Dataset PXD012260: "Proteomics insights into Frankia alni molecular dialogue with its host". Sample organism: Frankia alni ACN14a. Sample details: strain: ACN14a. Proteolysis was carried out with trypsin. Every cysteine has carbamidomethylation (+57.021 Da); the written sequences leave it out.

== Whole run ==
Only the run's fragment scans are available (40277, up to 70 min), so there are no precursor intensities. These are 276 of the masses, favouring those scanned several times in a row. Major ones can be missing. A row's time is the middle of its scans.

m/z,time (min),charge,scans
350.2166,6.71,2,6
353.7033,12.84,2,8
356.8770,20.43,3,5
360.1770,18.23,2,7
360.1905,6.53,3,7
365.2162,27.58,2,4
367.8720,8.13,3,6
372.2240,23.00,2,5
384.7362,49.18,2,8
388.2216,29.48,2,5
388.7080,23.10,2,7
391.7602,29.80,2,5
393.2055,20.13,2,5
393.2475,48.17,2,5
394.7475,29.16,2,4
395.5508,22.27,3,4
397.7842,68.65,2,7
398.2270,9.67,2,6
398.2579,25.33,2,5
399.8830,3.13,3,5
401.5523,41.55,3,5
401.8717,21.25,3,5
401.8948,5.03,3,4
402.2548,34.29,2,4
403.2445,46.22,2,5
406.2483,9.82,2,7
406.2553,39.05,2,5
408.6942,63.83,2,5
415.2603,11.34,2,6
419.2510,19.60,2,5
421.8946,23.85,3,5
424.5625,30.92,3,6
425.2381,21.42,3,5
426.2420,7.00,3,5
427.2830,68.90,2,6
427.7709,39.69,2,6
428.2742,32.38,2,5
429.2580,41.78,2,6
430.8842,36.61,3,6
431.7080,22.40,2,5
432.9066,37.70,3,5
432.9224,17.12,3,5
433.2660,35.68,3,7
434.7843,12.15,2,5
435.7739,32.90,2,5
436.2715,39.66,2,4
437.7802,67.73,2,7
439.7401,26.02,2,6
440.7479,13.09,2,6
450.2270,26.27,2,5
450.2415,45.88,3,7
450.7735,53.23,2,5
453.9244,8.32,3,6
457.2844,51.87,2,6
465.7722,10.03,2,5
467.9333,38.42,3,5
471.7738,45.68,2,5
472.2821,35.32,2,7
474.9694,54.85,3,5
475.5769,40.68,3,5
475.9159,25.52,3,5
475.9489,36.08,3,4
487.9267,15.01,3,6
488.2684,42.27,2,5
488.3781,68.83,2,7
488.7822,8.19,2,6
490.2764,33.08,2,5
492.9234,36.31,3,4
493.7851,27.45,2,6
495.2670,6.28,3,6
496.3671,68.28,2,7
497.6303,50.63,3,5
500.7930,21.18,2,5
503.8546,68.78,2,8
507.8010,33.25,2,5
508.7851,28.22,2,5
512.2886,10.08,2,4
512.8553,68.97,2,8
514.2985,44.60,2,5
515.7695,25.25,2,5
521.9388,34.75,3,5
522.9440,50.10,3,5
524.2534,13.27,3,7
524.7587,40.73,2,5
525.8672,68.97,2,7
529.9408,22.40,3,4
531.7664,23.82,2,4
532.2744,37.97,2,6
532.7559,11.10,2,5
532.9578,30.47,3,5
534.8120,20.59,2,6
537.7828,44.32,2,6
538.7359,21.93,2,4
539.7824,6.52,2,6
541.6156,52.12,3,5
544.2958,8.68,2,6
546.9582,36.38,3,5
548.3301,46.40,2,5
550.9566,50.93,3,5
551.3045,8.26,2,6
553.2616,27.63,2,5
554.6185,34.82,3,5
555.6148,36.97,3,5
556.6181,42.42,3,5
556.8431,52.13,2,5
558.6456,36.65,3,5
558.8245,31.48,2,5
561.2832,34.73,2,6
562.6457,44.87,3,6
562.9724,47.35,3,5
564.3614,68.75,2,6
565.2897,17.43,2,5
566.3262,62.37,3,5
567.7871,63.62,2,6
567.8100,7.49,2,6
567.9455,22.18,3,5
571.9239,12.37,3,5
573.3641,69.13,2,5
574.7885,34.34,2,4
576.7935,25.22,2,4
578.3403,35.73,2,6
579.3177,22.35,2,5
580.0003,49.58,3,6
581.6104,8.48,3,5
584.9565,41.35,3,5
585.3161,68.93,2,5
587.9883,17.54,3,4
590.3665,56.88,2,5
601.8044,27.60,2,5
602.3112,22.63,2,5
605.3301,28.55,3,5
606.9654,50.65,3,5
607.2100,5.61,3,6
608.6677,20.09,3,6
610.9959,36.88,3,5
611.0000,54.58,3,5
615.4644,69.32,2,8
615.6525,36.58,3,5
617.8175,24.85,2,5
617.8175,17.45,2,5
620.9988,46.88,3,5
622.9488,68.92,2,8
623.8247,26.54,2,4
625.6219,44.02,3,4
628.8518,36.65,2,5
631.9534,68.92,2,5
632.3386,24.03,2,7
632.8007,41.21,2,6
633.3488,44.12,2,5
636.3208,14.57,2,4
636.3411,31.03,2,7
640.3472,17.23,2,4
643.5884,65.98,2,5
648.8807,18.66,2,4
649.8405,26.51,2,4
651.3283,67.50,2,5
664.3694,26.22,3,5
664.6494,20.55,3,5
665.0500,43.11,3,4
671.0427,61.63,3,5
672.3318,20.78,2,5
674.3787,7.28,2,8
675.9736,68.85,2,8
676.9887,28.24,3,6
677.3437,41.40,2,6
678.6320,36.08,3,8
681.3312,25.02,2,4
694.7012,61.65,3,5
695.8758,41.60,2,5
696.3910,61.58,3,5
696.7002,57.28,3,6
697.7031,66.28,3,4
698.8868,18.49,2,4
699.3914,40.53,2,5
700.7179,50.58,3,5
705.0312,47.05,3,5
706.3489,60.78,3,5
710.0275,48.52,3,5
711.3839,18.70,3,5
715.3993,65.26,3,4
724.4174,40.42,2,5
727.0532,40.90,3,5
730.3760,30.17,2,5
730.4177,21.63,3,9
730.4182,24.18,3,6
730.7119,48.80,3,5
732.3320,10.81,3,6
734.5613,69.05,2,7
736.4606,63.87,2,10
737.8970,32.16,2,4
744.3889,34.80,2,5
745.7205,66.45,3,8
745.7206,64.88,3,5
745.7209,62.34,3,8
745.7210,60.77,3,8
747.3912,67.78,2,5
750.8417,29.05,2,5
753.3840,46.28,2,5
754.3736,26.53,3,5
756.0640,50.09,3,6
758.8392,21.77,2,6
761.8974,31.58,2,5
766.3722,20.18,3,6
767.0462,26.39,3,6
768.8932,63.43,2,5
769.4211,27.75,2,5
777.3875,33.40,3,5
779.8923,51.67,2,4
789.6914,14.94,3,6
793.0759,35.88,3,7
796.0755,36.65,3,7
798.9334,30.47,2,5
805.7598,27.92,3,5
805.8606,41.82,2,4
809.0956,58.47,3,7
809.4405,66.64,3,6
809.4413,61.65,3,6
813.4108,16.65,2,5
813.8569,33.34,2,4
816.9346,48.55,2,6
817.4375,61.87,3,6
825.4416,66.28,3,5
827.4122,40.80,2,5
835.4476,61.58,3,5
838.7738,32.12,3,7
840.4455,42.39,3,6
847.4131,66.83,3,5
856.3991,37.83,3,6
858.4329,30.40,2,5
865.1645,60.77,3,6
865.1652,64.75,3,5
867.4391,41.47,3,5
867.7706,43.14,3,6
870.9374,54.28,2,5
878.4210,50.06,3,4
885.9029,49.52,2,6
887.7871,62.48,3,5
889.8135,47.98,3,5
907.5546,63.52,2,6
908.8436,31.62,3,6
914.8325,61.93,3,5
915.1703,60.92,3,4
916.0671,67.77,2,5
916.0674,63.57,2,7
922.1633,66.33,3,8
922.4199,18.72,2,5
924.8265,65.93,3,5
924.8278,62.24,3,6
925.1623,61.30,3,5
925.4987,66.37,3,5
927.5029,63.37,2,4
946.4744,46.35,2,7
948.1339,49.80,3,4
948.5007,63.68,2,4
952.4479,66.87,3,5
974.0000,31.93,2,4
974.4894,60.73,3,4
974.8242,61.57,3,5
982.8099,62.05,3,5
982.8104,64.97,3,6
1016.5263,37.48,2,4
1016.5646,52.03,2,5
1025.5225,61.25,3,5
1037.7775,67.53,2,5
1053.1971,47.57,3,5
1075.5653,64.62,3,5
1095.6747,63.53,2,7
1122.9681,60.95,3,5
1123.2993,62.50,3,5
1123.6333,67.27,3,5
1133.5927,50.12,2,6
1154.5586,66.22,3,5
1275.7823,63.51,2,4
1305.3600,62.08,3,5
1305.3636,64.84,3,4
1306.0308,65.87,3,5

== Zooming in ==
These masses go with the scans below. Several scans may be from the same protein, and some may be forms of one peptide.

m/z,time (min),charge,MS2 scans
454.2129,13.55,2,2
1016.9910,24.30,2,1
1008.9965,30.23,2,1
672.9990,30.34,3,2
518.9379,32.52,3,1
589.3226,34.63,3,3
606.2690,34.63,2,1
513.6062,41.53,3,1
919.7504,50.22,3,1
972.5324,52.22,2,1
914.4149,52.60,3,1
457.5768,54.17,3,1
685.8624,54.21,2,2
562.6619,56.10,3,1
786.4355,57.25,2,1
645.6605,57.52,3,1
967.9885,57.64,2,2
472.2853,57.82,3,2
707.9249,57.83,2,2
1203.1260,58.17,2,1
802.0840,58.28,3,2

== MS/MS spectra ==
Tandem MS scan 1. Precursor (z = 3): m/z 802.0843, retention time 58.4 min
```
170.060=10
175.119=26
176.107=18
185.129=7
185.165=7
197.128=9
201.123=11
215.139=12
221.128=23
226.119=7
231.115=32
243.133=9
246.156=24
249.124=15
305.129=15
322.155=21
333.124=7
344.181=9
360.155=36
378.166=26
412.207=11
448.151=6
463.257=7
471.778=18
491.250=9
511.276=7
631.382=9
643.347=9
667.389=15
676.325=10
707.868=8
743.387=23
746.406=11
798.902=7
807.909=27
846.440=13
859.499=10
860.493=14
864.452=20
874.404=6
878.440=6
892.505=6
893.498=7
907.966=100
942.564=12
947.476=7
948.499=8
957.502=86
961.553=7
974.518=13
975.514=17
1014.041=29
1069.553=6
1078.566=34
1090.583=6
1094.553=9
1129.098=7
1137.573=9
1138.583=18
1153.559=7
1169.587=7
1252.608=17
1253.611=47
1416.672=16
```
Fragment matches: 907.97: y16++; 957.50: y17++; 360.16: b3-H2O; 1078.57: y19++; 231.12: b2-H2O; 1014.04: y18++; 807.91: y14++; 175.12: y1; 378.17: b3; 246.16: y2; 743.39: y13++; 221.13: a2; 864.45: y15++; 471.78: y8++; 249.12: b2; 215.14: internal EI-CO; 201.12: internal SL; 643.35: y11++; 491.25: b4; 243.13: internal EI; 344.18: internal TEI; 948.50: y17-H2O++; 707.87: y12++; 1129.10: y20++; 1169.59: y10-NH3; 463.26: a4; 798.90: y14-H2O++; 1069.55: y19-H2O++
Best candidate: FTEIVSLEAEVEDLQGRLEAR (99%)
Source protein: Transcriptional regulatory protein PdtaR (FRAAL4619, Q0RGX5)

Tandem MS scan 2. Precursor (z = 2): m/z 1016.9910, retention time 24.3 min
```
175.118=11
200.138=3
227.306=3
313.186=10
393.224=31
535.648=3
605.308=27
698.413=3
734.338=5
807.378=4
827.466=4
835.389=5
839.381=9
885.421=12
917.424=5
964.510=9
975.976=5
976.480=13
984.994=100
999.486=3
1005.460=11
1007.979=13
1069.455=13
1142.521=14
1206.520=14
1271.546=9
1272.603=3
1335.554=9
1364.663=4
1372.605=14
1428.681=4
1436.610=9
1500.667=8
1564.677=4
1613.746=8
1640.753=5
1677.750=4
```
Fragment matches: 984.99: prec-CH4SO++; 393.22: y3; 605.31: y5; 1206.52: y10; 1142.52: y10-CH4SO; 1372.61: y12-CH4SO; 1069.46: y9; 1007.98: prec-H2O++; 885.42: y16-CH4SO++; 175.12: y1; 1005.46: y9-CH4SO; 839.38: y14++; 964.51: b9; 1335.55: y11; 1436.61: y12; 1613.75: y14-CH4SO; 1500.67: y13-CH4SO; 917.42: y16++; 734.34: y6; 835.39: y7; 1640.75: b15; 1428.68: b13; 1677.75: y14; 827.47: b8; 807.38: y14-CH4SO++; 1564.68: y13; 698.41: b7; 200.14: b2
Best candidate: AKGVLQTEHSM(+15.99)TEPDAFR (99%)
Source protein: Transcriptional regulatory protein PdtaR (FRAAL4619, Q0RGX5)

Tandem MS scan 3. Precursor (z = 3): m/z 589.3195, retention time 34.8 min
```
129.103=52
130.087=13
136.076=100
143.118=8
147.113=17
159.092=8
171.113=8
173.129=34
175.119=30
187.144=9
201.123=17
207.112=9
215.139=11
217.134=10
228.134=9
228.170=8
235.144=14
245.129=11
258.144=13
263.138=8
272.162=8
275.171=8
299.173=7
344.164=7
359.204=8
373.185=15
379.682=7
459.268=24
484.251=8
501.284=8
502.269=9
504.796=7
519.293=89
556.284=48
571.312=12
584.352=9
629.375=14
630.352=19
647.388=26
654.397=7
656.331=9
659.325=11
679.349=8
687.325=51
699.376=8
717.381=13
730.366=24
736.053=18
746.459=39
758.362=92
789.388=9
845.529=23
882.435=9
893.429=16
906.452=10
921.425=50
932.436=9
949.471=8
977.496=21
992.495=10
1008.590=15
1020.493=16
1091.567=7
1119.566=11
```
Fragment matches: 136.08: immonium Y; 758.36: b8; 519.29: y4; 129.10: y1-H2O; 687.33: b7; 921.43: b9; 556.28: b6; 746.46: y6; 647.39: y5; 730.37: a8; 845.53: y7; 147.11: y1; 893.43: a9; 1020.49: b10; 1008.59: y8; 373.19: internal PFQ; 235.14: internal YV-CO; 130.09: y1-NH3; 258.14: y2-NH3; 245.13: internal PF; 659.33: a7; 1119.57: b11; 992.50: a10; 217.13: internal PF-CO; 502.27: y4-NH3; 228.17: internal VK; 263.14: internal YV; 275.17: y2; 501.28: y4-H2O; 379.68: b8++; 1091.57: a11; 344.16: b7++; 504.80: y8++
Best candidate: AREAGAMAYVVKPFQK (99%)
Source protein: Transcriptional regulatory protein PdtaR (FRAAL4619, Q0RGX5)

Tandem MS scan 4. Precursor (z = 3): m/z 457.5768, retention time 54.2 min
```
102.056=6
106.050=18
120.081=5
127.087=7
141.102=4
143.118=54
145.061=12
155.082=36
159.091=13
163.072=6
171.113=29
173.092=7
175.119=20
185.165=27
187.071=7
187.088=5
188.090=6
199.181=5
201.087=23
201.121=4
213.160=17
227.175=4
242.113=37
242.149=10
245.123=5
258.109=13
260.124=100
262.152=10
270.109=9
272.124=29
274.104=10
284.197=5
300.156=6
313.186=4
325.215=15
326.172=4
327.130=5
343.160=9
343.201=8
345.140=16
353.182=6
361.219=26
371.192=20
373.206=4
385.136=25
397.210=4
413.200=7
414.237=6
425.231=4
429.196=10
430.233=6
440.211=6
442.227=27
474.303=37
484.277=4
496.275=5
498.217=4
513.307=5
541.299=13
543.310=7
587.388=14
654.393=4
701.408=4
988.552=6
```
Fragment matches: 260.12: y3; 143.12: a2; 242.11: y3-H2O; 171.11: b2; 272.12: internal AEA; 442.23: b5; 371.19: b4; 106.05: y1; 345.14: internal SGEA; 258.11: internal GEA; 541.30: b6; 145.06: y2-H2O; 242.15: b3; 274.10: internal SGE; 343.20: a4; 353.18: b4-H2O; 300.16: internal VAE; 163.07: y2; 414.24: a5; 102.06: immonium E; 513.31: a6; 654.39: b7; 373.21: y4
Best candidate: AVAEAVLSGEALPGS (99%)
Source protein: Transcriptional regulatory protein PdtaR (FRAAL4619, Q0RGX5)
Probable co-eluting peptide: LVAPGDDLLLVSR, 3+, precursor 456.60. Ions: 175.12: y1; 213.16: b2; 262.15: y2; 284.20: b3; 361.22: y3; 474.30: y4; 587.39: y5

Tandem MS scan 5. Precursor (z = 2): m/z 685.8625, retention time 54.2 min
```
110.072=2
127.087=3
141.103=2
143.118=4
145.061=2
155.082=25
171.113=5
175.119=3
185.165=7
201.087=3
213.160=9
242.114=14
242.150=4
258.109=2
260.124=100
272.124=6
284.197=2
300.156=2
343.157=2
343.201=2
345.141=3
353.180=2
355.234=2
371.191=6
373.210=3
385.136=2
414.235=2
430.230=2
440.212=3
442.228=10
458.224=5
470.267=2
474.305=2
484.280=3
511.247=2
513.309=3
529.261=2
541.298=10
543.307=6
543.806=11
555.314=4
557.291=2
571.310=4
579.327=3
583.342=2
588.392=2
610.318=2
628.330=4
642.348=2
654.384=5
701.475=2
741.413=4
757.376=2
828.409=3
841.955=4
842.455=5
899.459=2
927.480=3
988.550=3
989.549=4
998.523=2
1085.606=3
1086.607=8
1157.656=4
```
Same neutral mass as scan 4, at another charge and at about the same time. Shared peaks include scan 4's b2, b3, b4, b5, b6, b7, y3 and y4.
Fragment matches: 260.12: y3; 155.08: internal PG; 242.11: y3-H2O; 442.23: b5; 541.30: b6; 213.16: internal VL; 185.17: internal VL-CO; 371.19: b4; 272.12: internal AEA; 654.38: b7; 171.11: b2; 242.15: b3; 143.12: a2; 741.41: b8; 927.48: b10; 201.09: internal AE; 345.14: internal SGEA; 127.09: internal PG-CO; 373.21: y4; 998.52: b11; 258.11: internal GEA; 300.16: internal VAE; 145.06: y2-H2O; 284.20: internal AVL; 353.18: b4-H2O; 414.24: a5
Best candidate: AVAEAVLSGEALPGS (99%)
Source protein: Transcriptional regulatory protein PdtaR (FRAAL4619, Q0RGX5)

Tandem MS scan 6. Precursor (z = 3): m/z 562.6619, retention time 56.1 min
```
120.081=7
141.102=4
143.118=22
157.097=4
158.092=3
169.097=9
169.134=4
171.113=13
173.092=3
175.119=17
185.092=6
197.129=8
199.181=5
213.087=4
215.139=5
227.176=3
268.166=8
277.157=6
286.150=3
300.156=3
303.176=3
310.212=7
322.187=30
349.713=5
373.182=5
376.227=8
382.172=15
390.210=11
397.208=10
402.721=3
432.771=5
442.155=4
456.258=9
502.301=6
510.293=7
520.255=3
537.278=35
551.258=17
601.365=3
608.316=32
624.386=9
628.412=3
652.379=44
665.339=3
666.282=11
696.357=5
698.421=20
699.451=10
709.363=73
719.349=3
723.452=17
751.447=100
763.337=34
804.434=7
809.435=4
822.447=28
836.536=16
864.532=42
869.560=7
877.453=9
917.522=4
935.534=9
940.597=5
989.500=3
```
Fragment matches: 751.45: b7; 709.36: y6; 652.38: b6; 864.53: b8; 537.28: y4; 608.32: y5; 822.45: y7; 175.12: y1; 723.45: a7; 836.54: a8; 390.21: y3; 169.10: internal AP; 935.53: y8; 456.26: b4; 624.39: a6; 376.23: b7++; 197.13: internal PV; 268.17: internal APV; 804.43: y7-H2O; 120.08: immonium F; 277.16: b5++; 373.18: y3-NH3; 432.77: b8++; 215.14: internal LT; 199.18: internal IL-CO; 141.10: internal AP-CO; 169.13: internal PV-CO; 917.52: y8-H2O; 520.26: y4-NH3; 286.15: y2-NH3; 227.18: internal IL; 303.18: y2; 158.09: y1-NH3; 173.09: internal TA; 402.72: y7-H2O++
Best candidate: DRIAPVVILTAFSQR (99%)
Source protein: Transcriptional regulatory protein PdtaR (FRAAL4619, Q0RGX5)
Probable co-eluting peptide: GLEPAVELLPDGGDFR, 3+, precursor 562.29. Ions: 171.11: b2; 300.16: b3; 322.19: y2; 397.21: b4; 551.26: y5; 666.28: y6; 696.36: b7; 763.34: y7; 809.44: b8; 989.50: y9

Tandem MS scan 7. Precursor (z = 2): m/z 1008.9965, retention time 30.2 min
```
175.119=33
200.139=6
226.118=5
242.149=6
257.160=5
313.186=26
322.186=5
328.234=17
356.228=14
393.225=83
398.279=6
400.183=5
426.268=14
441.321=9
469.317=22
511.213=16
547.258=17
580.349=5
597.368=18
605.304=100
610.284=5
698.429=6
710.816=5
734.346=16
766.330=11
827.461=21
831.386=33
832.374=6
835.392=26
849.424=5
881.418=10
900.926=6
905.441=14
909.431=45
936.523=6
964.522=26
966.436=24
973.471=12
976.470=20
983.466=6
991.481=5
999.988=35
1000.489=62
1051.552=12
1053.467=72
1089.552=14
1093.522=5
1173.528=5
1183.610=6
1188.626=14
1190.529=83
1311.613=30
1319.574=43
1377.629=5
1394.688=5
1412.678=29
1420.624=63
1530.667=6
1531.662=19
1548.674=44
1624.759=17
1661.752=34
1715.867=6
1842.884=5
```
Relative to scan 2, this peptide measures about 15.99 Da lighter. Shared peaks include that scan's b7, b8, b9, y1, y3, y5, y6 and y7. Shifted by that mass: that scan's b13 to 1412.68, b15 to 1624.76, y9 to 1053.47, y10 to 1190.53, y11 to 1319.57.
Fragment matches: 605.30: y5; 1190.53: y10; 393.23: y3; 1053.47: y9; 1420.62: y12; 1000.49: prec-NH3++; 909.43: y16++; 1548.67: y13; 1319.57: y11; 999.99: prec-H2O++; 1661.75: y14; 175.12: y1; 831.39: y14++; 1412.68: b13; 964.52: b9; 835.39: y7; 966.44: y8; 469.32: b5; 827.46: b8; 1531.66: y13-NH3; 597.37: b6; 328.23: a4; 1624.76: b15; 734.35: y6; 356.23: b4; 973.47: y17++; 1051.55: b10; 766.33: y13-NH3++; 441.32: a5; 900.93: y16-NH3++; 1530.67: y13-H2O; 200.14: b2; 398.28: internal KGVL; 936.52: a9; 242.15: internal LQ; 698.43: b7; 1842.88: b17; 322.19: y2; 257.16: b3; 1394.69: b13-H2O; 580.35: b6-NH3; 710.82: y12++
Best candidate: AKGVLQTEHSMTEPDAFR (99%)
Source protein: Transcriptional regulatory protein PdtaR (FRAAL4619, Q0RGX5)

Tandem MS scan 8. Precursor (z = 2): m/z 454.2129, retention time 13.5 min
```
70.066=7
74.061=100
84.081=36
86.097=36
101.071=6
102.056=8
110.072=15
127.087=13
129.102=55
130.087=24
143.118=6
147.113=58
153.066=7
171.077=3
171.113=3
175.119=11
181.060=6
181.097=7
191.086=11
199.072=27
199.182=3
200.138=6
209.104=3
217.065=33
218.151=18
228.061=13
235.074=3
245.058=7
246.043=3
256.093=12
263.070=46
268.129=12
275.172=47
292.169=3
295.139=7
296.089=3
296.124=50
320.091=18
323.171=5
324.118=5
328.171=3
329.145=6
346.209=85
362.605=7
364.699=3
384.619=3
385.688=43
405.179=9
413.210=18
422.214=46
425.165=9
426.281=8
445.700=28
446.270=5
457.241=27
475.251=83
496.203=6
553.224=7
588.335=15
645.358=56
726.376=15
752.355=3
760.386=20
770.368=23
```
Fragment matches: 346.21: y4; 475.25: y5; 147.11: y1; 645.36: y7; 129.10: y1-H2O; 275.17: y3; 422.21: prec-CH4SO++; 263.07: b2; 86.10: immonium L/I; 84.08: immonium K-NH3; 445.70: prec-NH3++; 457.24: y5-H2O; 199.07: b2-CH4SO; 130.09: y1-NH3; 760.39: y8; 320.09: b3; 218.15: y2; 588.34: y6; 256.09: b3-CH4SO; 102.06: immonium E; 245.06: b2-H2O; 143.12: internal GI-CO; 200.14: y2-H2O; 329.15: internal EAGA; 235.07: a2; 171.11: internal GI
Best candidate: M(+15.99)DGIEAGAK (99%)
Source protein: Transcriptional regulatory protein PdtaR (FRAAL4619, Q0RGX5)

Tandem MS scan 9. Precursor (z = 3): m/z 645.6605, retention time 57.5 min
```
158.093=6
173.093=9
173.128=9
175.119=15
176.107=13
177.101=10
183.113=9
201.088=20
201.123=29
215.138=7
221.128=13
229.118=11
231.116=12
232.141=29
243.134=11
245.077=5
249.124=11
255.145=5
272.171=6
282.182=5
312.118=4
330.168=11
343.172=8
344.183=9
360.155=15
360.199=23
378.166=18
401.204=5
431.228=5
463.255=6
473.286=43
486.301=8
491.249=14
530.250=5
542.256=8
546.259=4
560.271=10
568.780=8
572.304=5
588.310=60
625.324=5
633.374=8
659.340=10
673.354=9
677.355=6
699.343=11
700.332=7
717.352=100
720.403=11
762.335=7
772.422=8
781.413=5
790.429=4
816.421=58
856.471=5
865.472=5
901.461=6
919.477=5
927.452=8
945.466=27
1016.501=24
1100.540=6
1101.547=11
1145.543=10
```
Against scan 1, this peptide measures about 469.27 Da lighter. Shared peaks include that scan's b2, b3, b4 and y1.
Fragment matches: 717.35: y6; 588.31: y5; 816.42: y7; 473.29: y4; 232.14: y2; 201.12: internal SL; 945.47: y8; 1016.50: y9; 360.20: y3; 201.09: internal EA; 378.17: b3; 360.16: b3-H2O; 175.12: y1; 491.25: b4; 221.13: a2; 1101.55: b10-H2O; 229.12: internal EV; 699.34: y6-H2O; 249.12: b2; 243.13: internal EI; 330.17: internal SLE; 659.34: b6-H2O; 1145.54: y10; 173.13: internal SL-CO; 183.11: internal SL-H2O; 173.09: internal EA-CO; 344.18: internal TEI; 343.17: y3-NH3; 772.42: b7-H2O; 927.45: y8-H2O; 215.14: internal EI-CO; 700.33: y6-NH3; 158.09: y1-NH3; 463.26: a4; 901.46: b8-H2O; 677.36: b6; 919.48: b8; 572.30: b5-H2O; 245.08: internal ED; 401.20: internal SLEA; 790.43: b7
Best candidate: FTEIVSLEAEVEDLQGR (99%)
Source protein: Transcriptional regulatory protein PdtaR (FRAAL4619, Q0RGX5)
Probable co-eluting peptide: GFDGRPLIEDLSFTLPR, 3+, precursor 645.01. Ions: 272.17: y2; 486.30: y4; 633.37: y5; 720.40: y6; 856.47: b8; 1100.54: b10

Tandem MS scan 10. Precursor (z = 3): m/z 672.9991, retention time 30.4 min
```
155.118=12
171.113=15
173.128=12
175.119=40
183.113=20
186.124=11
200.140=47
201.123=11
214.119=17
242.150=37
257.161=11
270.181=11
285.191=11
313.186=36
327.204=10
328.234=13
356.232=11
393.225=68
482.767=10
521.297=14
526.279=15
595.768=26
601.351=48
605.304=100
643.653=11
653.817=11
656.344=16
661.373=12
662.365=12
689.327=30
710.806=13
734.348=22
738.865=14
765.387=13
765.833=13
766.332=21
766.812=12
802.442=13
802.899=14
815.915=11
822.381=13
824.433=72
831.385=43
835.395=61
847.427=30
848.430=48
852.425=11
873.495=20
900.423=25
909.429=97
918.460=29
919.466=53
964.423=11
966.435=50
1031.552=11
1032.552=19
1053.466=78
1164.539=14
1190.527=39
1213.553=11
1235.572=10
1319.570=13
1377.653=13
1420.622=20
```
Same neutral mass as scan 7, at another charge and at about the same time. Shared peaks include scan 7's y8, y9, y10, y11, y12, y12++, y14++ and y16++.
Fragment matches: 605.30: y5; 909.43: y16++; 1053.47: y9; 393.23: y3; 835.40: y7; 966.44: y8; 200.14: b2; 831.39: y14++; 175.12: y1; 1190.53: y10; 595.77: y10++; 900.42: y16-H2O++; 734.35: y6; 766.33: y13-NH3++; 1420.62: y12; 183.11: b2-NH3; 526.28: b10++; 710.81: y12++; 1319.57: y11; 822.38: y14-H2O++; 328.23: a4; 765.83: y13-H2O++; 186.12: internal KG; 270.18: internal GVL; 257.16: b3; 285.19: internal KGV; 356.23: b4; 482.77: b9++
Best candidate: AKGVLQTEHSMTEPDAFR (99%)
Source protein: Transcriptional regulatory protein PdtaR (FRAAL4619, Q0RGX5)
Probable co-eluting peptide: VAAALAGEGVTAGTR, 2+, precursor 672.37. Ions: 171.11: b2; 242.15: b3; 313.19: b4; 847.43: y9; 918.46: y10; 1031.55: y11

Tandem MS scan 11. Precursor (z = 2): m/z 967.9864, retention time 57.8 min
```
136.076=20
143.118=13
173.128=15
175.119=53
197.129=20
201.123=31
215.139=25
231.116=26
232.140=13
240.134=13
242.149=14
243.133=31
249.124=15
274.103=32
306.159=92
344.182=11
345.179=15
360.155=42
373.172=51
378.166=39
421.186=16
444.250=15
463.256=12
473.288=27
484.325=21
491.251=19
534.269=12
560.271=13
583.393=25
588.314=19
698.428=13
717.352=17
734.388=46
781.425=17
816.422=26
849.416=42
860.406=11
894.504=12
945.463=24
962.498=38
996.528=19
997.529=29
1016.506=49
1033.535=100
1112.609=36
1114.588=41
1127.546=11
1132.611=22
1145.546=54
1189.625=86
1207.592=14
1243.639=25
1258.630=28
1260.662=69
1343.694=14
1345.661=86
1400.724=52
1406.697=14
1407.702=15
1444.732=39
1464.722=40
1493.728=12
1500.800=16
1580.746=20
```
Same neutral mass as scan 9, at another charge and at about the same time. Shared peaks include that scan's y2, y4, y5, y6, y7, y8, y9 and y10.
Fragment matches: 1345.66: y12; 1145.55: y10; 175.12: y1; 1016.51: y9; 360.16: b3-H2O; 1444.73: y13; 378.17: b3; 1258.63: y11; 473.29: y4; 816.42: y7; 231.12: b2-H2O; 945.46: y8; 491.25: b4; 588.31: y5; 717.35: y6; 249.12: b2; 232.14: y2; 463.26: a4; 1127.55: y10-H2O; 344.18: internal TEI
Best candidate: FTEIVSLEAEVEDLQGR (99%)
Source protein: Transcriptional regulatory protein PdtaR (FRAAL4619, Q0RGX5)

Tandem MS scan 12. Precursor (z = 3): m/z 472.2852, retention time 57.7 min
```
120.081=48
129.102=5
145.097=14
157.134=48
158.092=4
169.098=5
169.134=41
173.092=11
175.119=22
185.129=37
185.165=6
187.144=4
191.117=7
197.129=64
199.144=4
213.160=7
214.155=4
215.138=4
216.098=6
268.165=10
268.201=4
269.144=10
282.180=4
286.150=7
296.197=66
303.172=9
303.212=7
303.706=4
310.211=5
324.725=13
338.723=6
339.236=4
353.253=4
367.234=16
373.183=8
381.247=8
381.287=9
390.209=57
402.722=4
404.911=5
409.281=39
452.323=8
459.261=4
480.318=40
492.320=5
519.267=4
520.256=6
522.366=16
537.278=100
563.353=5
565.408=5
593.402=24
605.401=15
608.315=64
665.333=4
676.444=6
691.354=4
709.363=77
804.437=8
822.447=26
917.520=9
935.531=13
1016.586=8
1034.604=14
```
Against scan 6, this peptide measures about 271.13 Da lighter. Recurring here: that scan's y1, y3, y4, y5, y6, y7 and y8. Moved by the same mass: that scan's b4 to 185.13 (b2 here), b6 to 381.25 (b4 here), b7 to 480.32 (b5 here), b8 to 593.40 (b6 here).
Fragment matches: 537.28: y4; 709.36: y6; 296.20: internal PVV; 608.32: y5; 197.13: internal PV; 390.21: y3; 157.13: a2; 120.08: immonium F; 169.13: internal PV-CO; 480.32: b5; 409.28: internal PVVI; 185.13: b2; 822.45: y7; 593.40: b6; 175.12: y1; 367.23: internal APVV; 522.37: internal PVVIL; 145.10: internal TA-CO; 1034.60: y9; 935.53: y8; 173.09: internal TA; 268.17: internal APV; 269.14: y4++; 917.52: y8-H2O; 452.32: a5; 381.25: b4; 804.44: y7-H2O; 373.18: y3-NH3; 1016.59: y9-H2O; 286.15: y2-NH3; 213.16: internal VI; 520.26: y4-NH3; 216.10: internal SQ; 185.17: internal VI-CO; 565.41: a6; 169.10: internal AP; 519.27: y4-H2O; 691.35: y6-H2O; 402.72: y7-H2O++; 187.14: internal LT-CO; 158.09: y1-NH3; 353.25: a4; 459.26: y8-H2O++; 199.14: internal VV; 282.18: b3; 215.14: internal LT
Best candidate: IAPVVILTAFSQR (99%)
Source protein: Transcriptional regulatory protein PdtaR (FRAAL4619, Q0RGX5)

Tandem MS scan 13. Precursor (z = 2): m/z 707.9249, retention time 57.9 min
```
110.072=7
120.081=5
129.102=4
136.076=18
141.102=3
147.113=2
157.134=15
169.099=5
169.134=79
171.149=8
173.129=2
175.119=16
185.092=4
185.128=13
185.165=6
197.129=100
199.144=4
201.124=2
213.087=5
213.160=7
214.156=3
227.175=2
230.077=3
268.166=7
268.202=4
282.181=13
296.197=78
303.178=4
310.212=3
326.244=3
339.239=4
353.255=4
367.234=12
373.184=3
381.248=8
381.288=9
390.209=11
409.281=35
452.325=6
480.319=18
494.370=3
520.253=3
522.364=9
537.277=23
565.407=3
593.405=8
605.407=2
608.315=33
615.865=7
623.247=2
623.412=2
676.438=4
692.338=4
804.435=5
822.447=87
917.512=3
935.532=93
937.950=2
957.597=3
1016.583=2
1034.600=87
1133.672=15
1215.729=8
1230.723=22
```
Same neutral mass as scan 12, in a different charge state and at about the same time. The peaks in common include that scan's b6, y1, y3, y4, y5, y7, y8 and y9.
Fragment matches: 197.13: internal PV; 935.53: y8; 822.45: y7; 1034.60: y9; 169.13: internal PV-CO; 296.20: internal PVV; 409.28: internal PVVI; 608.32: y5; 537.28: y4; 1230.72: y11; 480.32: b5; 175.12: y1; 157.13: a2; 1133.67: y10; 185.13: b2; 282.18: b3; 367.23: internal APVV; 390.21: y3; 522.36: internal PVVIL; 381.25: b4; 171.15: internal VV-CO; 593.41: b6; 268.17: internal APV; 213.16: internal VI; 615.87: y11++; 185.17: internal VI-CO; 452.33: a5; 120.08: immonium F; 804.44: y7-H2O; 353.26: a4; 199.14: internal VV; 692.34: y6-NH3; 303.18: y2; 326.24: internal VIL; 917.51: y8-H2O; 520.25: y4-NH3; 373.18: y3-NH3; 565.41: a6; 623.41: internal PVVILT; 1016.58: y9-H2O; 227.18: internal IL
Best candidate: IAPVVILTAFSQR (99%)
Source protein: Transcriptional regulatory protein PdtaR (FRAAL4619, Q0RGX5)

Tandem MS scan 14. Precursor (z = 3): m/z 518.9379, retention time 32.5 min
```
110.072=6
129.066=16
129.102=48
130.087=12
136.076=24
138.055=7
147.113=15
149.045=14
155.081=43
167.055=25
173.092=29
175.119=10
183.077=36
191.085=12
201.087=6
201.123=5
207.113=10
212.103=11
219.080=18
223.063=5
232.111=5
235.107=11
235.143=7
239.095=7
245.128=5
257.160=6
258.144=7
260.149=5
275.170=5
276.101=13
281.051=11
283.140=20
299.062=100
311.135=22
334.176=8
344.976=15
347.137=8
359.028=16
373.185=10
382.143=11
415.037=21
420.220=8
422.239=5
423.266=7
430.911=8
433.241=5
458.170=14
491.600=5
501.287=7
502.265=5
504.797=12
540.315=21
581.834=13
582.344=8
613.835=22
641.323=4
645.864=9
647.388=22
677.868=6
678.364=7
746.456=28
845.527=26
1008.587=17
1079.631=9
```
Compared with scan 3, the neutral mass is about 211.14 Da lighter. The peaks in common include scan 3's y1, y2, y5, y6, y7, y8 and y8++.
Fragment matches: 129.10: y1-H2O; 183.08: b2-H2O; 173.09: a2; 746.46: y6; 845.53: y7; 136.08: immonium Y; 647.39: y5; 311.14: b4-H2O; 613.84: y10++; 540.32: y9++; 1008.59: y8; 147.11: y1; 458.17: b5-H2O; 581.83: y10-CH4SO++; 276.10: internal GAM(+15.99); 504.80: y8++; 130.09: y1-NH3; 382.14: internal M(+15.99)AY; 373.19: internal PFQ; 645.86: y12-CH4SO++; 1079.63: y9; 347.14: internal AGAM(+15.99); 334.18: internal AYV; 678.36: y12++ M+1; 423.27: y7++; 258.14: y2-NH3; 201.09: b2; 257.16: y2-H2O; 677.87: y12++; 433.24: internal AYVV; 502.27: y4-NH3; 260.15: y4++; 422.24: y3; 275.17: y2
Best candidate: EAGAM(+15.99)AYVVKPFQK (99%)
Source protein: Transcriptional regulatory protein PdtaR (FRAAL4619, Q0RGX5)

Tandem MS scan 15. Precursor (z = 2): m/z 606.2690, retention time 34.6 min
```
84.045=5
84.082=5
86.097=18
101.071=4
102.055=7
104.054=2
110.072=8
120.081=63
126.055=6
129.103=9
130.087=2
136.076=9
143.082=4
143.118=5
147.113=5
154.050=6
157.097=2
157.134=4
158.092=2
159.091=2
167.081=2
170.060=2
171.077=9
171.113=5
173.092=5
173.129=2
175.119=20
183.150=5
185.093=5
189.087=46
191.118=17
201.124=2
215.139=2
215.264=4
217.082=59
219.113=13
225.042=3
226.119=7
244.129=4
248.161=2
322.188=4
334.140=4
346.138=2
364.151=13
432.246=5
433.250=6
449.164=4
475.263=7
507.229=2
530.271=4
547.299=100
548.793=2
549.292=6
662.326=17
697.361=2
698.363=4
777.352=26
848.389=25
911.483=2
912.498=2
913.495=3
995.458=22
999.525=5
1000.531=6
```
Fragment matches: 547.30: y4; 120.08: immonium F; 217.08: b2; 189.09: a2; 777.35: y6; 848.39: y7; 995.46: y8; 175.12: y1; 662.33: y5; 191.12: internal FA-CO; 219.11: internal FA; 364.15: b3; 102.06: immonium E; 226.12: internal PQ; 84.05: immonium E-H2O; 322.19: y2; 449.16: internal FADD; 530.27: y4-NH3; 101.07: immonium Q; 334.14: internal FAD; 346.14: b3-H2O; 158.09: y1-NH3
Best candidate: SEFADDPQFR (99%)
Source protein: Serine/threonine protein kinase (FRAAL0578, Q0RT50)

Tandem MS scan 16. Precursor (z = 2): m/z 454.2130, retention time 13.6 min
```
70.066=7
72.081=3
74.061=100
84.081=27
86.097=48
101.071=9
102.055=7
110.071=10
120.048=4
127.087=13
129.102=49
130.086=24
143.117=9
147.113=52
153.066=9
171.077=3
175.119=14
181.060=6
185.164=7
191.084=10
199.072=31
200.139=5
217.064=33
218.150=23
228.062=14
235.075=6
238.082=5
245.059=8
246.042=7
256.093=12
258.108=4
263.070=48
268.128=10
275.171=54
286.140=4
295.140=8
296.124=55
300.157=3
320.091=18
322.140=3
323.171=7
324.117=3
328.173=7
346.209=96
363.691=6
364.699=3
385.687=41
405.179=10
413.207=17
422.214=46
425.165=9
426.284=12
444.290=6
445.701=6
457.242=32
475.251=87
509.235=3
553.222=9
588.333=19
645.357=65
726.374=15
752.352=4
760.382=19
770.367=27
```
The same precursor as scan 8 and at about the same time. The peaks in common include scan 8's y1, y2, y3, y4, y5, y6, y7 and y8.
Fragment matches: 346.21: y4; 475.25: y5; 645.36: y7; 275.17: y3; 147.11: y1; 129.10: y1-H2O; 263.07: b2; 86.10: immonium L/I; 422.21: prec-CH4SO++; 457.24: y5-H2O; 199.07: b2-CH4SO; 84.08: immonium K-NH3; 130.09: y1-NH3; 218.15: y2; 760.38: y8; 588.33: y6; 320.09: b3; 256.09: b3-CH4SO; 245.06: b2-H2O; 102.06: immonium E; 445.70: prec-NH3++; 235.08: a2; 200.14: y2-H2O; 258.11: internal EAG; 286.14: internal DGI; 120.05: a1; 300.16: internal GIE
Best candidate: M(+15.99)DGIEAGAK (99%)
Source protein: Transcriptional regulatory protein PdtaR (FRAAL4619, Q0RGX5)

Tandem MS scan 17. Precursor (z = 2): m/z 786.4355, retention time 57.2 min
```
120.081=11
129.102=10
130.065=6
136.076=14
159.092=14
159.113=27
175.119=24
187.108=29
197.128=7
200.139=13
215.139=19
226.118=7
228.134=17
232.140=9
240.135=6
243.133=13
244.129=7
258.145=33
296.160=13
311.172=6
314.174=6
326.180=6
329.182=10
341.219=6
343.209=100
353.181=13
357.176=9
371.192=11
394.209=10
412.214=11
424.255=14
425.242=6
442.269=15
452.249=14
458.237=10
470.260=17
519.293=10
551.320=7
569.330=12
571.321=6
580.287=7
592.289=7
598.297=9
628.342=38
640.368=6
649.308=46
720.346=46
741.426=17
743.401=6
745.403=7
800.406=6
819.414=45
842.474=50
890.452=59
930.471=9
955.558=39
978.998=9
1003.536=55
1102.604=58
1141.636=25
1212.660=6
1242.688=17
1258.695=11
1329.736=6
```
Fragment matches: 890.45: y9; 1102.60: y11; 1003.54: y10; 720.35: y7; 649.31: y6; 819.41: y8; 258.15: internal GTV; 175.12: y1; 215.14: a2; 470.26: b5; 228.13: internal AGV; 442.27: a5; 452.25: b5-H2O; 243.13: b2; 353.18: b4-H2O; 296.16: b3-H2O; 569.33: b6; 371.19: b4; 1258.70: y13; 329.18: internal VAGT; 232.14: y2; 551.32: b6-H2O; 592.29: y5; 1329.74: y14; 341.22: internal LAGV; 314.17: b3; 240.14: internal GTV-H2O
Best candidate: ELAGVVLAVAGTVCGR (99%)
Source protein: Conserved integral membrane protein (FRAAL5339, Q0REY0)

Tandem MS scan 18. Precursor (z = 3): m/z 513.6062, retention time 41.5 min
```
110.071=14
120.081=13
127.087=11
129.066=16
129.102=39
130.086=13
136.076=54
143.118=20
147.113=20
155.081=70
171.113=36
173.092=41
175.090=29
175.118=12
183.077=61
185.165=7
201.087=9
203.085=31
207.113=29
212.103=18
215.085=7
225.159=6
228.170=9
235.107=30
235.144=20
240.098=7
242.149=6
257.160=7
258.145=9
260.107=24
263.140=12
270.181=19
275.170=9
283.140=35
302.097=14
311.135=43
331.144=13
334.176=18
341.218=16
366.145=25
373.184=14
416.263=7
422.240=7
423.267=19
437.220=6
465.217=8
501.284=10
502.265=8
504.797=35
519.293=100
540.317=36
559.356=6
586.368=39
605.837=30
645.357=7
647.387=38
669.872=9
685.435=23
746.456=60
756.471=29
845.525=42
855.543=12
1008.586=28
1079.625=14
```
Compared with scan 14, this peptide measures about 16.00 Da lighter. Recurring here: that scan's y5, y6, y7, y7++, y8, y8++, y9 and y9++. Moved by the same mass, divided by the ion's charge: that scan's y10++ to 605.84, y12++ to 669.87.
Fragment matches: 519.29: y4; 183.08: b2-H2O; 746.46: y6; 136.08: immonium Y; 311.14: b4-H2O; 845.53: y7; 173.09: a2; 129.10: y1-H2O; 647.39: y5; 540.32: y9++; 504.80: y8++; 203.09: internal AM; 235.11: internal AY; 605.84: y10++; 175.09: internal AM-CO; 207.11: internal AY-CO; 1008.59: y8; 366.15: internal MAY; 260.11: internal GAM; 147.11: y1; 235.14: internal YV-CO; 423.27: y7++; 334.18: internal AYV; 129.07: internal AG; 1079.63: y9; 373.18: internal PFQ; 130.09: y1-NH3; 331.14: internal AGAM; 120.08: immonium F; 263.14: internal YV; 501.28: y4-H2O; 201.09: b2; 228.17: internal VK; 669.87: y12++; 258.15: y2-NH3; 275.17: y2; 502.27: y4-NH3; 465.22: internal MAYV; 257.16: y2-H2O; 422.24: y3; 240.10: b3-H2O
Best candidate: EAGAMAYVVKPFQK (99%)
Source protein: Transcriptional regulatory protein PdtaR (FRAAL4619, Q0RGX5)

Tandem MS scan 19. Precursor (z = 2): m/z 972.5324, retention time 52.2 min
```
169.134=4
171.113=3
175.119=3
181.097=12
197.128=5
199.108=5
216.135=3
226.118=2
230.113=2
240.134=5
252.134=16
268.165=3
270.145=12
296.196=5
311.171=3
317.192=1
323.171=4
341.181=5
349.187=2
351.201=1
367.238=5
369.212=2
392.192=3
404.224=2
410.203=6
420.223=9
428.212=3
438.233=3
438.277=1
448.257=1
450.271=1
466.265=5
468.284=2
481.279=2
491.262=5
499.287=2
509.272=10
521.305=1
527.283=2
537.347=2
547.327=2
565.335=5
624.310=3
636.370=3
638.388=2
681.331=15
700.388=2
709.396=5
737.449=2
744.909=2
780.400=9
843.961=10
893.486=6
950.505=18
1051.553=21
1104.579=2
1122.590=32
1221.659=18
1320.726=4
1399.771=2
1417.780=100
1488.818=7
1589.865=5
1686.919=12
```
Fragment matches: 1417.78: y15; 1122.59: y12; 1051.55: y11; 1221.66: y13; 950.51: y10; 252.13: internal PTA-H2O; 681.33: y7; 181.10: internal PT-H2O; 270.15: internal PTA; 1686.92: y18; 509.27: b6-H2O; 843.96: y18++; 780.40: y8; 1488.82: y16; 893.49: y9; 466.27: internal PTAPV; 709.40: y15++; 197.13: internal VP; 240.13: b3-H2O; 565.34: internal PTAPVV; 296.20: internal PVV; 1589.87: y17; 199.11: internal PT; 169.13: internal VP-CO; 624.31: y6; 438.23: b5-H2O; 175.12: y1; 171.11: internal VA; 268.17: internal APV; 527.28: b6; 499.29: a6; 700.39: y15-H2O++; 1399.77: y15-H2O; 404.22: y4; 468.28: internal PVVAT; 744.91: y16++; 230.11: internal ATG; 369.21: internal VPTA; 1104.58: y12-H2O; 317.19: y3
Best candidate: ASVPTAPVVATGLVGGYSAAR (99%)
Source protein: Conserved integral membrane protein (FRAAL5339, Q0REY0)

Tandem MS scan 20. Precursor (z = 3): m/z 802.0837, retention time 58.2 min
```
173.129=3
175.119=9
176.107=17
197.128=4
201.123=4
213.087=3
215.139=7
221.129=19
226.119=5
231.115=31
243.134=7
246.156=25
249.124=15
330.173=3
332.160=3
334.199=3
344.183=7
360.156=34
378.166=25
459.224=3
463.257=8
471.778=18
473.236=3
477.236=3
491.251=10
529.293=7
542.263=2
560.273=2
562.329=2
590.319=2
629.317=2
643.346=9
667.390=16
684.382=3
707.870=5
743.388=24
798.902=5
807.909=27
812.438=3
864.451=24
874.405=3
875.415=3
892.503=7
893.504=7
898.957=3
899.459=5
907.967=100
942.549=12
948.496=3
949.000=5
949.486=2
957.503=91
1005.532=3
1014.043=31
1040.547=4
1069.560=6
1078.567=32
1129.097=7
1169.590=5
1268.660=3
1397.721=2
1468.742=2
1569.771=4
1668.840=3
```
The same precursor as scan 1 and at about the same time. Recurring here: scan 1's y13++, y14++, y15++, y16++, y17++, y18++, y19++ and y20++.
Fragment matches: 907.97: y16++; 957.50: y17++; 360.16: b3-H2O; 1078.57: y19++; 231.12: b2-H2O; 1014.04: y18++; 807.91: y14++; 378.17: b3; 246.16: y2; 743.39: y13++; 864.45: y15++; 221.13: a2; 471.78: y8++; 249.12: b2; 942.55: y8; 491.25: b4; 643.35: y11++; 175.12: y1; 463.26: a4; 529.29: y9++; 215.14: internal EI-CO; 344.18: internal TEI; 1129.10: y20++; 243.13: internal EI; 1069.56: y19-H2O++; 707.87: y12++; 798.90: y14-H2O++; 1169.59: y10-NH3; 949.00: y17-H2O++ M+1; 899.46: y16-NH3++; 1040.55: y9-NH3; 201.12: internal SL; 898.96: y16-H2O++; 948.50: y17-H2O++; 1268.66: y11-NH3; 173.13: internal SL-CO; 1005.53: y18-NH3++; 812.44: y7-NH3; 684.38: y6-NH3; 473.24: b4-H2O; 1468.74: y13-NH3; 590.32: b5
Best candidate: FTEIVSLEAEVEDLQGRLEAR (99%)
Source protein: Transcriptional regulatory protein PdtaR (FRAAL4619, Q0RGX5)

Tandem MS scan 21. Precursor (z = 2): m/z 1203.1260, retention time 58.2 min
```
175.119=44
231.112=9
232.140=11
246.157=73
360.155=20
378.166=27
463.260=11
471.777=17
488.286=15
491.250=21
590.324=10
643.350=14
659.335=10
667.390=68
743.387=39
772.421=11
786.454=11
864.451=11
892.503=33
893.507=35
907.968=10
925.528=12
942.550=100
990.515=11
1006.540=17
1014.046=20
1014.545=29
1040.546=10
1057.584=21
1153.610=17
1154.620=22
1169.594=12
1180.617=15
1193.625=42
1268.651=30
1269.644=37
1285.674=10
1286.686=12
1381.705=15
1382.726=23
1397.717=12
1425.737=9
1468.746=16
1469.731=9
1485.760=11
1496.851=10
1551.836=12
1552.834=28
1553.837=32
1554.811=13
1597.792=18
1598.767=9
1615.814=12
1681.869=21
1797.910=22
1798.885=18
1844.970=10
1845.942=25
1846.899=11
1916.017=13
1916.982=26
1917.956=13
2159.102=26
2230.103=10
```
Fragment matches: 942.55: y8; 246.16: y2; 175.12: y1; 1193.63: prec-H2O++; 743.39: y13++; 1269.64: y11-NH3 M+1; 1268.65: y11-NH3; 1014.55: y18++ M+1; 378.17: b3; 2159.10: b19; 1916.98: b17; 1797.91: y16-NH3; 1057.58: y9; 491.25: b4; 1014.05: y18++; 360.16: b3-H2O; 1597.79: y14-NH3; 1468.75: y13-NH3; 488.29: y4; 643.35: y11++; 1286.69: y11 M+1; 1397.72: y12-NH3; 1169.59: y10-NH3; 925.53: y8-NH3; 1485.76: y13; 772.42: b7-H2O; 990.52: b9; 864.45: y15++; 1285.67: y11; 907.97: y16++; 590.32: b5; 1040.55: y9-NH3; 2230.10: b20; 659.34: b6-H2O; 231.11: b2-H2O
Best candidate: FTEIVSLEAEVEDLQGRLEAR at M+1 (99%)
Source protein: Transcriptional regulatory protein PdtaR (FRAAL4619, Q0RGX5)

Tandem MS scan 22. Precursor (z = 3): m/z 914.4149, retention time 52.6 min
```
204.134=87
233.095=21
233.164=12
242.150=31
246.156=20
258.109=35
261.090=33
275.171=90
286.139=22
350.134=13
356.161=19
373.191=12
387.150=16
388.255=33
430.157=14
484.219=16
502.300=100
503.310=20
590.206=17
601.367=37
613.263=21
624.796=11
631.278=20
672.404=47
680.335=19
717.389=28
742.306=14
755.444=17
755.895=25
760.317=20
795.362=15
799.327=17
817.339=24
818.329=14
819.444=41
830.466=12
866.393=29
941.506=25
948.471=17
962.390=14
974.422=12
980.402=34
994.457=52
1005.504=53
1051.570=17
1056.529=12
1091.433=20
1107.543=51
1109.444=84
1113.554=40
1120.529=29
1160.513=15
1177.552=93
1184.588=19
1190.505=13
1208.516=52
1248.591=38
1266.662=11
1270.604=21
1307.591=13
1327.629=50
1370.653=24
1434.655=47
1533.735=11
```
Fragment matches: 502.30: y5; 1177.55: y12; 275.17: y3; 204.13: y2; 1109.44: b9; 1005.50: y10; 1208.52: b10; 672.40: y7; 1434.66: y15; 819.44: y8; 1113.55: y12-CH4SO; 1248.59: y13; 601.37: y6; 258.11: internal QE; 980.40: b8; 388.26: y4; 261.09: b2; 242.15: internal LQ; 1120.53: y11; 941.51: y10-CH4SO; 817.34: b7; 1370.65: y15-CH4SO; 286.14: internal VGE; 613.26: b5-H2O; 233.10: a2; 631.28: b5; 760.32: b6; 1091.43: b9-H2O; 1184.59: y13-CH4SO; 356.16: b3-H2O; 799.33: b7-H2O; 755.44: y8-CH4SO; 484.22: b4-H2O; 387.15: internal QEE; 962.39: b8-H2O; 742.31: b6-H2O; 1190.51: b10-H2O; 1307.59: b11; 350.13: internal EGY; 1056.53: y11-CH4SO; 373.19: internal MLQ; 624.80: y13++; 1533.74: y16
Best candidate: EMLQEEGYEVVGEAGDGEM(+15.99)AVNLAGK (99%)
Source protein: Transcriptional regulatory protein PdtaR (FRAAL4619, Q0RGX5)

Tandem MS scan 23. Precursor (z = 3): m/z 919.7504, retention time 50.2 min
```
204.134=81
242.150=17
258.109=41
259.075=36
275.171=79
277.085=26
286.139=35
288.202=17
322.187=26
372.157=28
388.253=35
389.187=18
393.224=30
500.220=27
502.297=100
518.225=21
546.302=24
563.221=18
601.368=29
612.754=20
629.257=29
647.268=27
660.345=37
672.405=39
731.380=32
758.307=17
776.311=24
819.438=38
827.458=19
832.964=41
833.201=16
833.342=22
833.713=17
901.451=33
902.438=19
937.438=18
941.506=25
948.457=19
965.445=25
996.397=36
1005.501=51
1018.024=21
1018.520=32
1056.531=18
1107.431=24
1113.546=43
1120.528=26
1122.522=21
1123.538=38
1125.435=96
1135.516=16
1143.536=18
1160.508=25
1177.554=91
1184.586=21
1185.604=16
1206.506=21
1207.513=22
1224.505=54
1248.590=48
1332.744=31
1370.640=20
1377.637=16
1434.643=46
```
Compared with scan 22, this peptide measures about 16.01 Da heavier. Shared peaks include scan 22's y6, y7, y8, y10, y11, y12, y13 and y15. Moved by the same mass: scan 22's b6 to 776.31, b7 to 833.34, b8 to 996.40, b9 to 1125.44, b10 to 1224.51.
Fragment matches: 502.30: y5; 1125.44: b9; 1177.55: y12; 204.13: y2; 275.17: y3; 1224.51: b10; 1005.50: y10; 1248.59: y13; 1434.64: y15; 1113.55: y12-CH4SO; 258.11: internal QE; 672.41: y7; 819.44: y8; 259.08: b2-H2O; 996.40: b8; 388.25: y4; 286.14: internal VGE; 629.26: b5-H2O; 601.37: y6; 372.16: b3-H2O; 500.22: b4-H2O; 647.27: b5; 1120.53: y11; 277.09: b2; 1160.51: y12-NH3; 941.51: y10-CH4SO; 1107.43: b9-H2O; 776.31: b6; 833.34: b7; 1207.51: b10-H2O M+1; 1206.51: b10-H2O; 518.23: b4; 1184.59: y13-CH4SO; 1056.53: y11-CH4SO; 389.19: internal M(+15.99)LQ; 242.15: internal LQ; 758.31: b6-H2O; 1377.64: y14
Best candidate: EM(+15.99)LQEEGYEVVGEAGDGEM(+15.99)AVNLAGK (99%)
Source protein: Transcriptional regulatory protein PdtaR (FRAAL4619, Q0RGX5)

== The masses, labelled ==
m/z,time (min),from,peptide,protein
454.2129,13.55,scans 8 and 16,M(+15.99)DGIEAGAK,Transcriptional regulatory protein PdtaR (Q0RGX5)
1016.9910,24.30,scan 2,AKGVLQTEHSM(+15.99)TEPDAFR,Transcriptional regulatory protein PdtaR (Q0RGX5)
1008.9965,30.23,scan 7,AKGVLQTEHSMTEPDAFR,Transcriptional regulatory protein PdtaR (Q0RGX5)
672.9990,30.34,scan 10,AKGVLQTEHSMTEPDAFR,Transcriptional regulatory protein PdtaR (Q0RGX5)
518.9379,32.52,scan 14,EAGAM(+15.99)AYVVKPFQK,Transcriptional regulatory protein PdtaR (Q0RGX5)
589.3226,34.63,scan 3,AREAGAMAYVVKPFQK,Transcriptional regulatory protein PdtaR (Q0RGX5)
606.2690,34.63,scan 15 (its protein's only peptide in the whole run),SEFADDPQFR,Serine/threonine protein kinase (Q0RT50) (rests on one peptide)
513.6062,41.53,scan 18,EAGAMAYVVKPFQK,Transcriptional regulatory protein PdtaR (Q0RGX5)
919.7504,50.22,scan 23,EM(+15.99)LQEEGYEVVGEAGDGEM(+15.99)AVNLAGK,Transcriptional regulatory protein PdtaR (Q0RGX5)
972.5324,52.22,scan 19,ASVPTAPVVATGLVGGYSAAR,Conserved integral membrane protein (Q0REY0)
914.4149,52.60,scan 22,EMLQEEGYEVVGEAGDGEM(+15.99)AVNLAGK,Transcriptional regulatory protein PdtaR (Q0RGX5)
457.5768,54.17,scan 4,AVAEAVLSGEALPGS,Transcriptional regulatory protein PdtaR (Q0RGX5)
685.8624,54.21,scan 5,AVAEAVLSGEALPGS,Transcriptional regulatory protein PdtaR (Q0RGX5)
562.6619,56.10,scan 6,DRIAPVVILTAFSQR,Transcriptional regulatory protein PdtaR (Q0RGX5)
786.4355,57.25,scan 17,ELAGVVLAVAGTVCGR,Conserved integral membrane protein (Q0REY0)
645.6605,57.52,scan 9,FTEIVSLEAEVEDLQGR,Transcriptional regulatory protein PdtaR (Q0RGX5)
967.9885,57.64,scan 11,FTEIVSLEAEVEDLQGR,Transcriptional regulatory protein PdtaR (Q0RGX5)
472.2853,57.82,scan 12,IAPVVILTAFSQR,Transcriptional regulatory protein PdtaR (Q0RGX5)
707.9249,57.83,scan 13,IAPVVILTAFSQR,Transcriptional regulatory protein PdtaR (Q0RGX5)
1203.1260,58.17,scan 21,FTEIVSLEAEVEDLQGRLEAR at M+1,Transcriptional regulatory protein PdtaR (Q0RGX5)
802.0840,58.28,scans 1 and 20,FTEIVSLEAEVEDLQGRLEAR,Transcriptional regulatory protein PdtaR (Q0RGX5)

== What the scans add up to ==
- Scans 1, 2, 3, 4, 5, 6, 7, 8, 9, 10, 11, 12, 13, 14, 16, 18, 20, 21, 22 and 23: 10 peptides of Transcriptional regulatory protein PdtaR (FRAAL4619, Q0RGX5). These scans cover residues 26-51, 66-74, 78-92, 98-113, 127-147, 153-170 and 185-199 of its 199 residues.
- Scans 17 and 19: 2 peptides of Conserved integral membrane protein (FRAAL5339, Q0REY0). These scans cover residues 2-22 and 28-43 of its 107 residues.